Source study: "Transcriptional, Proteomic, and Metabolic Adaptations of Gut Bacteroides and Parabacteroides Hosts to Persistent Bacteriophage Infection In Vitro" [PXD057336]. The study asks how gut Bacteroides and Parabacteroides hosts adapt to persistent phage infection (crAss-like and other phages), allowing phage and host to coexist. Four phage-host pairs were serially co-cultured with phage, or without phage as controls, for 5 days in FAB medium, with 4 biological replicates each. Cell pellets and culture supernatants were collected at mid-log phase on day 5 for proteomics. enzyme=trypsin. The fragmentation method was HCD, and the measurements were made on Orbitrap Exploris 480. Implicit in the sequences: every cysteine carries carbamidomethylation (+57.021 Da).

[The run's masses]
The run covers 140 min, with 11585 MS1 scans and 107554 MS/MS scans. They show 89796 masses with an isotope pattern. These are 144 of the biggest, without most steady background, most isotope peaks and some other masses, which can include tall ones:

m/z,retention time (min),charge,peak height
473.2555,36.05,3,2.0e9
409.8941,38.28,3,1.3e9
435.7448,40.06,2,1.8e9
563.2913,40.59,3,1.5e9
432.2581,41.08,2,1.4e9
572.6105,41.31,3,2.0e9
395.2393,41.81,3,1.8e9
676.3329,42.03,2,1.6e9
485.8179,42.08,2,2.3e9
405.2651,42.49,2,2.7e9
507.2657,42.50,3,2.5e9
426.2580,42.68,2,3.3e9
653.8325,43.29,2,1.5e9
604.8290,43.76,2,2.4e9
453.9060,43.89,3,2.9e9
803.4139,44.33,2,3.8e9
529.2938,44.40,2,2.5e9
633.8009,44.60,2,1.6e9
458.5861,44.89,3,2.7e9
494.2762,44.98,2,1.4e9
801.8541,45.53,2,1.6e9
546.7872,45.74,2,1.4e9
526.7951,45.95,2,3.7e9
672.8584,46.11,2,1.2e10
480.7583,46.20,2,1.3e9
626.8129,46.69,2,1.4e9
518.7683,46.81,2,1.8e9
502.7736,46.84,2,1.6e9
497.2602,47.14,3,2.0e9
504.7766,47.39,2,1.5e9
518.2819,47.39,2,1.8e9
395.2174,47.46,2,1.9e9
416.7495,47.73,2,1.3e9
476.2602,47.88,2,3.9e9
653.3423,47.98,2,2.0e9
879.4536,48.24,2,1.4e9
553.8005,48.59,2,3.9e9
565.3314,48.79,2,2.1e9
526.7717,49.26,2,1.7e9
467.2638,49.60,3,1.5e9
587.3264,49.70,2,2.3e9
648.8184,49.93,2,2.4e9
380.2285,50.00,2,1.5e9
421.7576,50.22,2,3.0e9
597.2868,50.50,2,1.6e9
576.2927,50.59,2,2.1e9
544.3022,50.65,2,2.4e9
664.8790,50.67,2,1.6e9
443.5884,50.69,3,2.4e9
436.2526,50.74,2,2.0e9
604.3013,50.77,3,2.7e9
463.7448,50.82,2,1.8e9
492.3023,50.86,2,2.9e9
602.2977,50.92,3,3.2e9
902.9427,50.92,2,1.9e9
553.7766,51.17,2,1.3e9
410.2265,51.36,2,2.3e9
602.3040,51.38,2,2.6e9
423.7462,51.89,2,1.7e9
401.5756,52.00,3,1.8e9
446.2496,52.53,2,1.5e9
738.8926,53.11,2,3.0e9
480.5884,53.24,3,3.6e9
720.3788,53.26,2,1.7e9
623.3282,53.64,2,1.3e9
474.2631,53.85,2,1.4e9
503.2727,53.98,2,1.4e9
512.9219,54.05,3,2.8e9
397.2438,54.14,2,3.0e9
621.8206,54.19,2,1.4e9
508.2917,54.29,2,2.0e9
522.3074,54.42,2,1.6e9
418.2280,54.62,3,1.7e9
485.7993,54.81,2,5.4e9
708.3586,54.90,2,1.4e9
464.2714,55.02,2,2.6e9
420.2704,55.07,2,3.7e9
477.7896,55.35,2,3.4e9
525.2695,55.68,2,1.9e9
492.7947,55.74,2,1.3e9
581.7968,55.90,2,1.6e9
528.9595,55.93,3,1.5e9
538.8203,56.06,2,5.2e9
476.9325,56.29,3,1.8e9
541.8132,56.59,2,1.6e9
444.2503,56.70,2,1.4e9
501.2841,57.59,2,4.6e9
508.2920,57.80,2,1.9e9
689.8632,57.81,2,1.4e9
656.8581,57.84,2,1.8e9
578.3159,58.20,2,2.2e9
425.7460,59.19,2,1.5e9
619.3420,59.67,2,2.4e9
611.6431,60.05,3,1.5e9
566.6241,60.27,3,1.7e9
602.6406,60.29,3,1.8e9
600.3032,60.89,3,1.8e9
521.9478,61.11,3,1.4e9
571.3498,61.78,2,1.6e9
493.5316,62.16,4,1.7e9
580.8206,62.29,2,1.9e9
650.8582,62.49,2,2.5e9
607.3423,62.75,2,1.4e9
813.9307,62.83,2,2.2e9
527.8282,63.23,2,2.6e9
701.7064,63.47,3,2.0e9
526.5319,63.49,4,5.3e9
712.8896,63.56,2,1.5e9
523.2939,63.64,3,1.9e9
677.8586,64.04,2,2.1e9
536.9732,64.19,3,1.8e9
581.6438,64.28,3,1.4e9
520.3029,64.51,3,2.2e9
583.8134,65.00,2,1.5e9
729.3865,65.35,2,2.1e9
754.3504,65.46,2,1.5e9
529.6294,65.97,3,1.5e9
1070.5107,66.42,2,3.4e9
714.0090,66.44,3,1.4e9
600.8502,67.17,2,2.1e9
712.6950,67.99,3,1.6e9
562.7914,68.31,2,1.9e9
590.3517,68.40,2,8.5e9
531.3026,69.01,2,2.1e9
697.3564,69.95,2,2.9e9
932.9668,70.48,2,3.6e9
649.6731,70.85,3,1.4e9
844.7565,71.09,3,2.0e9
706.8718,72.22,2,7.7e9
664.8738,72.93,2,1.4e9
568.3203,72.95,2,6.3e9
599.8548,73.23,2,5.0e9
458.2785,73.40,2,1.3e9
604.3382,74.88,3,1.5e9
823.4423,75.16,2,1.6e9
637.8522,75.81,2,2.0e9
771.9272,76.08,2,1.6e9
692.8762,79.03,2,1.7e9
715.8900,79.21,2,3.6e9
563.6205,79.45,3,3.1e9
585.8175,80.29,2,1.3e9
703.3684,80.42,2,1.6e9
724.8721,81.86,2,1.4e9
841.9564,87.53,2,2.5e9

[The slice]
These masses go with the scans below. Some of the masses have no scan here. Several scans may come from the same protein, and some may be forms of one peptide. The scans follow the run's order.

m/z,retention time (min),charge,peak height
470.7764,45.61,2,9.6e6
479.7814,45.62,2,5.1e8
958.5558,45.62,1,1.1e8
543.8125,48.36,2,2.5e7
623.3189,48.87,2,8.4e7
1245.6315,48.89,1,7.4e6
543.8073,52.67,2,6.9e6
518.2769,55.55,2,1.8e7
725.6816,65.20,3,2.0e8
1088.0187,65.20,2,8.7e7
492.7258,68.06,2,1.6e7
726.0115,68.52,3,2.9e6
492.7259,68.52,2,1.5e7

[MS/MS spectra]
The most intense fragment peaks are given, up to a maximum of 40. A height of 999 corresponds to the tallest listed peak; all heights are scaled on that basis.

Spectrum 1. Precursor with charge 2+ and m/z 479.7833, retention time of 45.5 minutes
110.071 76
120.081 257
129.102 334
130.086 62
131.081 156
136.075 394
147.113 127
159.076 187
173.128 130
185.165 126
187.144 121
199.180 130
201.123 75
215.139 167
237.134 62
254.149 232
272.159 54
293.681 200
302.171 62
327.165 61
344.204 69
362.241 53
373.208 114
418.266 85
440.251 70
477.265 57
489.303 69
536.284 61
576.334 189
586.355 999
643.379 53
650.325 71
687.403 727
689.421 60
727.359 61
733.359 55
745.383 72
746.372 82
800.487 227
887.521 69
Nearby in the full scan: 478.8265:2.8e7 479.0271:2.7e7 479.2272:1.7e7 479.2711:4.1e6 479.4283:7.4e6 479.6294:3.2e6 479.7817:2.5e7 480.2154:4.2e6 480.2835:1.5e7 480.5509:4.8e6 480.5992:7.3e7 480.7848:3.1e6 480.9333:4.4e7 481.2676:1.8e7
Annotated peaks:
| m/z | ion |
|---|---|
| 586.355 | y6 |
| 687.403 | y7 |
| 129.102 | y1-H2O |
| 254.149 | b3-H2O |
| 800.487 | y8 |
| 293.681 | y6++ |
| 159.076 | b2 |
| 215.139 | int(IT) |
| 131.081 | a2 |
| 173.128 | int(SI-CO) |
| 147.113 | y1 |
| 187.144 | int(IT-CO) |
| 373.208 | b4 |
| 418.266 | y4 |
| 201.123 | int(SI) |
| 440.251 | int(PATGI) |
| 344.204 | y7++ |
| 489.303 | y5 |
| 887.521 | y9 |
| 130.086 | y1-NH3 |
| 302.171 | int(SIT) |
| 327.165 | int(PATG) |
| 272.159 | b3 |
Peptide: ASITPATGIK 0.99
From: Glycoside hydrolase (BILFYP9_00530, A0A6N2R960, Bacteroides intestinalis)
Probably mixed in: VHADLNTLSDKVK (3+, m/z 480.60): b2 237.134, b5 536.284, y5 576.334, b6 650.325, y6 689.421

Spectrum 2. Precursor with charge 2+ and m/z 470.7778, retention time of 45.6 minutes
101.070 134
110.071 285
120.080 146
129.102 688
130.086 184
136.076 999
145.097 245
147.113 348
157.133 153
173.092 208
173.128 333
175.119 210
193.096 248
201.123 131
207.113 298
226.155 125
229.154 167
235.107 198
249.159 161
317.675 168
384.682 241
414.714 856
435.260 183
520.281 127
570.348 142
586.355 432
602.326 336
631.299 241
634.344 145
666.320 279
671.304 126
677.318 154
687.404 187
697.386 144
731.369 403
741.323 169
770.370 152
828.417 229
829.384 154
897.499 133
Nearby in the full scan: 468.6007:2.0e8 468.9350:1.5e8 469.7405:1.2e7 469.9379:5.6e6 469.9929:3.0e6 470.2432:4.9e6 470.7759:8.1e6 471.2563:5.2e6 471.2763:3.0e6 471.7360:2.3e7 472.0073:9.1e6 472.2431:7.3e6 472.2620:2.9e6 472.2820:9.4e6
Annotated peaks:
| m/z | ion |
|---|---|
| 129.102 | y1-H2O |
| 586.355 | y6 |
| 147.113 | y1 |
| 687.404 | y7 |
| 130.086 | y1-NH3 |
| 435.260 | y9++ |
| 226.155 | a3 |
Peptide: AS(-18.01)ITPATGIK 0.40
From: Glycoside hydrolase (BILFYP9_00530, A0A6N2R960, Bacteroides intestinalis), if the peptide is right

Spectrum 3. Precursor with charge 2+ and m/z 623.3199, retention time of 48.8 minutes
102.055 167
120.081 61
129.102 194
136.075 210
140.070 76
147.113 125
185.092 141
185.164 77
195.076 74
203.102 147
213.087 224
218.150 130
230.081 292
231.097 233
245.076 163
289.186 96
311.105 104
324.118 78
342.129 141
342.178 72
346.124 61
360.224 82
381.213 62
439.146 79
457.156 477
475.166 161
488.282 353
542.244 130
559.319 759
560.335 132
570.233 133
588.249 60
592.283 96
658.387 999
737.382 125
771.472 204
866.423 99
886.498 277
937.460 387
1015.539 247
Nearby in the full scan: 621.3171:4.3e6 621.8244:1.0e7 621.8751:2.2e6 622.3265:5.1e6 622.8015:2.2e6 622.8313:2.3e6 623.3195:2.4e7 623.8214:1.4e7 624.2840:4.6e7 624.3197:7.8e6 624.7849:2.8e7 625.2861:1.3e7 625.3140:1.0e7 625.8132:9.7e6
Annotated peaks:
| m/z | ion |
|---|---|
| 658.387 | y8 |
| 559.319 | y7 |
| 457.156 | b4-H2O |
| 488.282 | y6 |
| 886.498 | y10 |
| 1015.539 | y11 |
| 231.097 | b2 |
| 213.087 | b2-H2O |
| 771.472 | y9 |
| 129.102 | y1-H2O |
| 102.055 | a1 |
| 245.076 | int(ED) |
| 475.166 | b4 |
| 203.102 | a2 |
| 342.129 | b3-H2O |
| 570.233 | b5-H2O |
| 218.150 | y2 |
| 147.113 | y1 |
| 289.186 | y3 |
| 360.224 | y4 |
| 346.124 | int(TED) |
| 588.249 | b5 |
Peptide: ETEDIVAGAAAAK 0.99
From: Glycoside hydrolase (BILFYP9_00530, A0A6N2R960, Bacteroides intestinalis)
Probably mixed in: YM(+15.99)AEGAVEYAK (2+, m/z 624.28): b2 311.105, y3 381.213, y7 737.382, y8 866.423, y9 937.460

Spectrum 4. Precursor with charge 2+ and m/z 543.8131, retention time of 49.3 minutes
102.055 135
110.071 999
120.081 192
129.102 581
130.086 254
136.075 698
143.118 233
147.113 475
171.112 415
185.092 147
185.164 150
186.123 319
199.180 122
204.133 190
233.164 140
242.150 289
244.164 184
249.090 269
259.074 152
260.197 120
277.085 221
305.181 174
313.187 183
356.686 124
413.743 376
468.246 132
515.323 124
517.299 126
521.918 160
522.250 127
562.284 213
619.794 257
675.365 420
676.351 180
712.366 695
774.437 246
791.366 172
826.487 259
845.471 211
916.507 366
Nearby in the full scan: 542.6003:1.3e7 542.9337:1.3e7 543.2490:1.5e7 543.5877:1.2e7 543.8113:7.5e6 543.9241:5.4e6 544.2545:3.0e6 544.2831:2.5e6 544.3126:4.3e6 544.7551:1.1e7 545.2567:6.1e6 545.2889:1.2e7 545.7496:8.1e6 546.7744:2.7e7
Annotated peaks:
| m/z | ion |
|---|---|
| 129.102 | y1-H2O |
| 147.113 | y1 |
| 675.365 | y7 |
| 171.112 | b2 |
| 916.507 | y10 |
| 242.150 | b3 |
| 130.086 | y1-NH3 |
| 774.437 | y8 |
| 143.118 | a2 |
| 562.284 | y6 |
| 845.471 | y9 |
| 313.187 | b4 |
Peptide: VAAAVLADGTAK 0.99
From: Glycoside hydrolase (BILFYP9_00530, A0A6N2R960, Bacteroides intestinalis)

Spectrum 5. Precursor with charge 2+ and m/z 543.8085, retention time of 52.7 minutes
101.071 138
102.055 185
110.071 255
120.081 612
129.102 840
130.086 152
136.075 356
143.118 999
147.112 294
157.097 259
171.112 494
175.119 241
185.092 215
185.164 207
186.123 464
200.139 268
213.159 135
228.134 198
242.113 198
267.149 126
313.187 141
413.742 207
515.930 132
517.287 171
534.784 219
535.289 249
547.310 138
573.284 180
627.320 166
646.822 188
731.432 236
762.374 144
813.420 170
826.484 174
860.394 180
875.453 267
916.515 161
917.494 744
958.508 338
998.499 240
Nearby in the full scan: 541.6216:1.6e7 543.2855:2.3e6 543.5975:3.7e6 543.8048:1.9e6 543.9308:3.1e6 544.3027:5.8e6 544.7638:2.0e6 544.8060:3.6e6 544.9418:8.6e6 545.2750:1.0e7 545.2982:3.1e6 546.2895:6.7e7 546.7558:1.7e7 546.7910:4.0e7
The same precursor as scan 4, but 3 min later. The peaks in common include that scan's b2, b4, y1 and y10.
Annotated peaks:
| m/z | ion |
|---|---|
| 143.118 | a2 |
| 129.102 | y1-H2O |
| 171.112 | b2 |
| 147.112 | y1 |
| 200.139 | y2-H2O |
| 535.289 | precursor-NH3++ |
| 916.515 | y10 |
| 130.086 | y1-NH3 |
| 313.187 | b4 |
Peptide: VAAAVLADGTAK 0.90
From: Glycoside hydrolase (BILFYP9_00530, A0A6N2R960, Bacteroides intestinalis)

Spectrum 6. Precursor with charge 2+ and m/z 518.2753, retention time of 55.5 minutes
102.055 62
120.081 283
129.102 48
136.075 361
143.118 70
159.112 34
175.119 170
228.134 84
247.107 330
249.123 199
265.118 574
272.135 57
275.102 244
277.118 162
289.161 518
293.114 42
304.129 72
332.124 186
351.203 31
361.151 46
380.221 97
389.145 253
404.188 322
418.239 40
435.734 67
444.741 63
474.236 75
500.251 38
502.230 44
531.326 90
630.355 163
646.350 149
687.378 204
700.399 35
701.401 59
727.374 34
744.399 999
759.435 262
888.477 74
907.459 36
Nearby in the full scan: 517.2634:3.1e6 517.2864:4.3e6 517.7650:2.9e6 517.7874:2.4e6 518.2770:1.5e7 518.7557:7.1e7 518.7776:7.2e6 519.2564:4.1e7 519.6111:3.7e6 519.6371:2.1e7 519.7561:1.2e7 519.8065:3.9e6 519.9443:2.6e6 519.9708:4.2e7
Annotated peaks:
| m/z | ion |
|---|---|
| 120.081 | imm. F |
| 759.435 | y6 |
| 249.123 | a2 |
| 175.119 | y1 |
| 277.118 | b2 |
| 646.350 | y5 |
| 380.221 | y6++ |
| 531.326 | y4 |
| 888.477 | y7 |
| 435.734 | y7-H2O++ |
| 444.741 | y7++ |
| 102.055 | imm. E |
| 272.135 | y2-H2O |
| 418.239 | y3 |
Peptide: FELDLKDR 0.99
From: Glycoside hydrolase (BILFYP9_00530, A0A6N2R960, Bacteroides intestinalis)
Probably mixed in: EYGGLLDNR (2+, m/z 518.76): y2 289.161, b2 293.114, y3 404.188, y5 630.355, y6 687.378, y7 744.399, y8 907.459

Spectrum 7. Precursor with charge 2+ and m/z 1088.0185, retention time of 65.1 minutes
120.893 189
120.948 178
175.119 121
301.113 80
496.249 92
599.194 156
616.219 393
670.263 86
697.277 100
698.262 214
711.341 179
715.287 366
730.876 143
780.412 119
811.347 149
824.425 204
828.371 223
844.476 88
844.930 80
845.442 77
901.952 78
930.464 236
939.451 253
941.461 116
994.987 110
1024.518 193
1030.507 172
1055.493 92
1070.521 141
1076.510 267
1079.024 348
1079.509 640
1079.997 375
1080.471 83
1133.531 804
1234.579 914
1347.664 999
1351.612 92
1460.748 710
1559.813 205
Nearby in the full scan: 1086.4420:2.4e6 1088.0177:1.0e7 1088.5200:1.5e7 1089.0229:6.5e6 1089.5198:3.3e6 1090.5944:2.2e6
Annotated peaks:
| m/z | ion |
|---|---|
| 1347.664 | y12 |
| 1234.579 | y11 |
| 1133.531 | y10 |
| 1460.748 | y13 |
| 1079.509 | precursor-NH3++ |
| 616.219 | b6 |
| 715.287 | b7 |
| 1076.510 | y9 |
| 939.451 | y8 |
| 930.464 | y17++ |
| 828.371 | b8 |
| 698.262 | b7-NH3 |
| 1559.813 | y14 |
| 824.425 | y7 |
| 711.341 | y6 |
| 1030.507 | y19++ |
| 599.194 | b6-NH3 |
| 811.347 | b8-NH3 |
| 730.876 | y13++ |
| 175.119 | y1 |
| 780.412 | y14++ |
| 941.461 | b9 |
| 994.987 | y18++ |
| 697.277 | b7-H2O |
| 1351.612 | b13 |
| 496.249 | y4 |
| 844.930 | y15++ |
| 301.113 | int(EGN) |
| 901.952 | y16++ |
Peptide: DAEGNEVILTGHDINTSAYR 0.99
From: Glycoside hydrolase (BILFYP9_00530, A0A6N2R960, Bacteroides intestinalis)

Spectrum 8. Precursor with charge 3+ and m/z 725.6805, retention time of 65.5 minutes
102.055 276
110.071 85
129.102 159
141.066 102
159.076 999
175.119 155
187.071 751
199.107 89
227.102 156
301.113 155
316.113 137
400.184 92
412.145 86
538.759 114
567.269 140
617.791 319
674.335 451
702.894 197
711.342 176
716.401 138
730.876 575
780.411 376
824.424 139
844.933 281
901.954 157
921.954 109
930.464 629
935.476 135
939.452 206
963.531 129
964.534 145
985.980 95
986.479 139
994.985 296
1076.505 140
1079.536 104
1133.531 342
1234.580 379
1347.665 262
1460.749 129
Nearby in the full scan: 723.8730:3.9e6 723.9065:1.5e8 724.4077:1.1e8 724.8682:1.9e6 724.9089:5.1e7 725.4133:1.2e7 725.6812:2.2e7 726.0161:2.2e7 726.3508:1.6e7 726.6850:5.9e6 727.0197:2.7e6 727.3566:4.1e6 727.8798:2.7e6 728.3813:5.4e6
Same neutral mass as scan 7, at another charge and at about the same time. Shared peaks include that scan's y12, y13, y13++, y14++, y15++, y16++, y17++ and y18++.
Annotated peaks:
| m/z | ion |
|---|---|
| 159.076 | a2 |
| 187.071 | b2 |
| 930.464 | y17++ |
| 730.876 | y13++ |
| 674.335 | y12++ |
| 1234.580 | y11 |
| 780.411 | y14++ |
| 1133.531 | y10 |
| 617.791 | y11++ |
| 994.985 | y18++ |
| 844.933 | y15++ |
| 102.055 | imm. E |
| 1347.665 | y12 |
| 939.452 | y8 |
| 711.342 | y6 |
| 901.954 | y16++ |
| 175.119 | y1 |
| 301.113 | int(EGN) |
| 1076.505 | y9 |
| 567.269 | y10++ |
| 986.479 | y18-NH3++ |
| 824.424 | y7 |
| 316.113 | b3 |
| 1460.749 | y13 |
| 538.759 | y9++ |
| 921.954 | y17-NH3++ |
| 985.980 | y18-H2O++ |
| 400.184 | int(GNEV) |
| 110.071 | imm. H |
Peptide: DAEGNEVILTGHDINTSAYR 0.99
From: Glycoside hydrolase (BILFYP9_00530, A0A6N2R960, Bacteroides intestinalis)

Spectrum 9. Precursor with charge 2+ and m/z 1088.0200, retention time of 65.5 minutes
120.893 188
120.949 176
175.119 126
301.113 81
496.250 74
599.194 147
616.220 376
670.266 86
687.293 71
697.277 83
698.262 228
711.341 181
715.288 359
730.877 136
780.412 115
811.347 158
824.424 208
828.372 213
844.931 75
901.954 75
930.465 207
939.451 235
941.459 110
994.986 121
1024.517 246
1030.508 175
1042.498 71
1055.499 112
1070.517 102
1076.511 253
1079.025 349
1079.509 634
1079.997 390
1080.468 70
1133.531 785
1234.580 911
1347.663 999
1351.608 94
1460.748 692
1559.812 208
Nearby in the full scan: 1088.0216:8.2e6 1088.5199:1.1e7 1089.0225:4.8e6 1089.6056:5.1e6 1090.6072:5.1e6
Same precursor as scan 7 and at about the same time. Shared peaks include that scan's y13++, y14, y14++, y15++, y16++, y17++, y18++ and y19++.
Annotated peaks:
| m/z | ion |
|---|---|
| 1347.663 | y12 |
| 1234.580 | y11 |
| 1133.531 | y10 |
| 1460.748 | y13 |
| 1079.509 | precursor-NH3++ |
| 616.220 | b6 |
| 715.288 | b7 |
| 1076.511 | y9 |
| 939.451 | y8 |
| 698.262 | b7-NH3 |
| 828.372 | b8 |
| 824.424 | y7 |
| 1559.812 | y14 |
| 930.465 | y17++ |
| 711.341 | y6 |
| 1030.508 | y19++ |
| 811.347 | b8-NH3 |
| 599.194 | b6-NH3 |
| 730.877 | y13++ |
| 175.119 | y1 |
| 994.986 | y18++ |
| 780.412 | y14++ |
| 941.459 | b9 |
| 1351.608 | b13 |
| 697.277 | b7-H2O |
| 301.113 | int(EGN) |
| 844.931 | y15++ |
| 901.954 | y16++ |
| 496.250 | y4 |
| 687.293 | a7 |
| 1042.498 | b10 |
Peptide: DAEGNEVILTGHDINTSAYR 0.99
From: Glycoside hydrolase (BILFYP9_00530, A0A6N2R960, Bacteroides intestinalis)

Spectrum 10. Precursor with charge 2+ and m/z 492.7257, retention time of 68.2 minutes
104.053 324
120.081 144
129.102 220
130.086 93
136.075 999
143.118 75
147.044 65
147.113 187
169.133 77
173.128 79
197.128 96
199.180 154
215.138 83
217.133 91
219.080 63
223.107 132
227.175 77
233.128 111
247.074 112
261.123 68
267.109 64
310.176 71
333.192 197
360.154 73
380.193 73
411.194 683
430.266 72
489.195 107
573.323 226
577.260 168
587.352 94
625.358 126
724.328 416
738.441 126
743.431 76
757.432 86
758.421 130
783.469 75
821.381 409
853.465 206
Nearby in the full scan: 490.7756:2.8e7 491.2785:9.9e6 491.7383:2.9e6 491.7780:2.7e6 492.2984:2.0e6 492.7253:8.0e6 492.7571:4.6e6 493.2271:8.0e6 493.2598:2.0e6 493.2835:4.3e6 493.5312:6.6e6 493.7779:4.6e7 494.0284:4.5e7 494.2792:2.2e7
Annotated peaks:
| m/z | ion |
|---|---|
| 136.075 | imm. Y |
| 411.194 | y6++ |
| 724.328 | y5 |
| 821.381 | y6 |
| 129.102 | y1-H2O |
| 333.192 | y2 |
| 147.113 | y1 |
| 577.260 | y4 |
| 120.081 | imm. F |
| 233.128 | a2 |
| 489.195 | int(PFDE) |
| 130.086 | y1-NH3 |
| 360.154 | int(PFD) |
| 380.193 | a3 |
| 261.123 | b2 |
Peptide: YPFDEWK 0.99
From: Glycoside hydrolase (BILFYP9_00530, A0A6N2R960, Bacteroides intestinalis)

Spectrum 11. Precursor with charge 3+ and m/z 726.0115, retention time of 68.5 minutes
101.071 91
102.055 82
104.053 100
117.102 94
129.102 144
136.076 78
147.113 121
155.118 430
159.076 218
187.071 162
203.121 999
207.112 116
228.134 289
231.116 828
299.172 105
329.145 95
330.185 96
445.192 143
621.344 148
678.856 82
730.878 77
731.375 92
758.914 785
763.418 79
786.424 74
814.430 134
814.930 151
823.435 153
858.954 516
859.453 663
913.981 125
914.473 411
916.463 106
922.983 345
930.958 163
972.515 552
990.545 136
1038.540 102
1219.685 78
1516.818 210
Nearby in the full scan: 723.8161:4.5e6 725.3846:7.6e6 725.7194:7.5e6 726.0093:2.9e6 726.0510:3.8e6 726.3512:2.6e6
Annotated peaks:
| m/z | ion |
|---|---|
| 159.076 | a2 |
| 930.958 | y17++ |
| 187.071 | b2 |
| 731.375 | y13++ isotope |
| 102.055 | imm. E |
| 136.076 | imm. Y |
| 730.878 | y13++ |
Peptide: DAEGN(+0.98)EVILTGHDINTSAYR 0.35 / DAEGNEVILTGHDIN(+0.98)TSAYR 0.10
From: Glycoside hydrolase (BILFYP9_00530, A0A6N2R960, Bacteroides intestinalis), if the peptide is right

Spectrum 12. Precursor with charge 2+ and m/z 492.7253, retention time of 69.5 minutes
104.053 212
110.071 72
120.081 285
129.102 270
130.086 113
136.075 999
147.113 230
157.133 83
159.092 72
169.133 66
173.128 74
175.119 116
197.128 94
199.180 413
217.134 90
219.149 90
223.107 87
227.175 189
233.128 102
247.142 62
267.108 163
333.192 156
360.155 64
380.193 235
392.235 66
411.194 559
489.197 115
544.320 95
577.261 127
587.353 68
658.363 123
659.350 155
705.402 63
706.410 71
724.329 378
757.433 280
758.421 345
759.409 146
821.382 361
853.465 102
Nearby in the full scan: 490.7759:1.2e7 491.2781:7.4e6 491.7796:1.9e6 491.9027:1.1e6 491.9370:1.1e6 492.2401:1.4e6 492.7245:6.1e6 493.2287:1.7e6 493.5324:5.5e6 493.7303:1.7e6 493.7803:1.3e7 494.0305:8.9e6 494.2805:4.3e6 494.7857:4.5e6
Same precursor as scan 10. Shared peaks include scan 10's y1, y2, y4, y5, y6 and y6++.
Annotated peaks:
| m/z | ion |
|---|---|
| 136.075 | imm. Y |
| 411.194 | y6++ |
| 724.329 | y5 |
| 821.382 | y6 |
| 120.081 | imm. F |
| 129.102 | y1-H2O |
| 380.193 | a3 |
| 147.113 | y1 |
| 333.192 | y2 |
| 577.261 | y4 |
| 489.197 | int(PFDE) |
| 130.086 | y1-NH3 |
| 233.128 | a2 |
| 159.092 | imm. W |
| 360.155 | int(PFD) |
Peptide: YPFDEWK 0.99
From: Glycoside hydrolase (BILFYP9_00530, A0A6N2R960, Bacteroides intestinalis)

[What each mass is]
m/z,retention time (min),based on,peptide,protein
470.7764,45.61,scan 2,AS(-18.01)ITPATGIK (only a guess),"Glycoside hydrolase (A0A6N2R960), if the peptide is right"
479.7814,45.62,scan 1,ASITPATGIK,Glycoside hydrolase (A0A6N2R960)
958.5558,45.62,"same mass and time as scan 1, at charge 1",ASITPATGIK,Glycoside hydrolase (A0A6N2R960)
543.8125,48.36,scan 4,VAAAVLADGTAK,Glycoside hydrolase (A0A6N2R960)
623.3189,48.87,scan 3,ETEDIVAGAAAAK,Glycoside hydrolase (A0A6N2R960)
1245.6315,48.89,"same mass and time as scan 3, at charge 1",ETEDIVAGAAAAK,Glycoside hydrolase (A0A6N2R960)
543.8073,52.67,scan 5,VAAAVLADGTAK,Glycoside hydrolase (A0A6N2R960)
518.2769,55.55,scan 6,FELDLKDR,Glycoside hydrolase (A0A6N2R960)
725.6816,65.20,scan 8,DAEGNEVILTGHDINTSAYR,Glycoside hydrolase (A0A6N2R960)
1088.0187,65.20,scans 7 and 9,DAEGNEVILTGHDINTSAYR,Glycoside hydrolase (A0A6N2R960)
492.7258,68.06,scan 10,YPFDEWK,Glycoside hydrolase (A0A6N2R960)
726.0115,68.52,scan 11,DAEGN(+0.98)EVILTGHDINTSAYR (only a guess),"Glycoside hydrolase (A0A6N2R960), if the peptide is right"
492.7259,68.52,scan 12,YPFDEWK,Glycoside hydrolase (A0A6N2R960)

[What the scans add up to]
- Scans 1, 3, 4, 5, 6, 7, 8, 9, 10 and 12: 6 peptides of Glycoside hydrolase (BILFYP9_00530, A0A6N2R960, Bacteroides intestinalis). These scans cover residues 213-222, 256-262, 302-314, 341-348 and 410-441 of its 498 residues. Scans 2 and 11 may belong here too.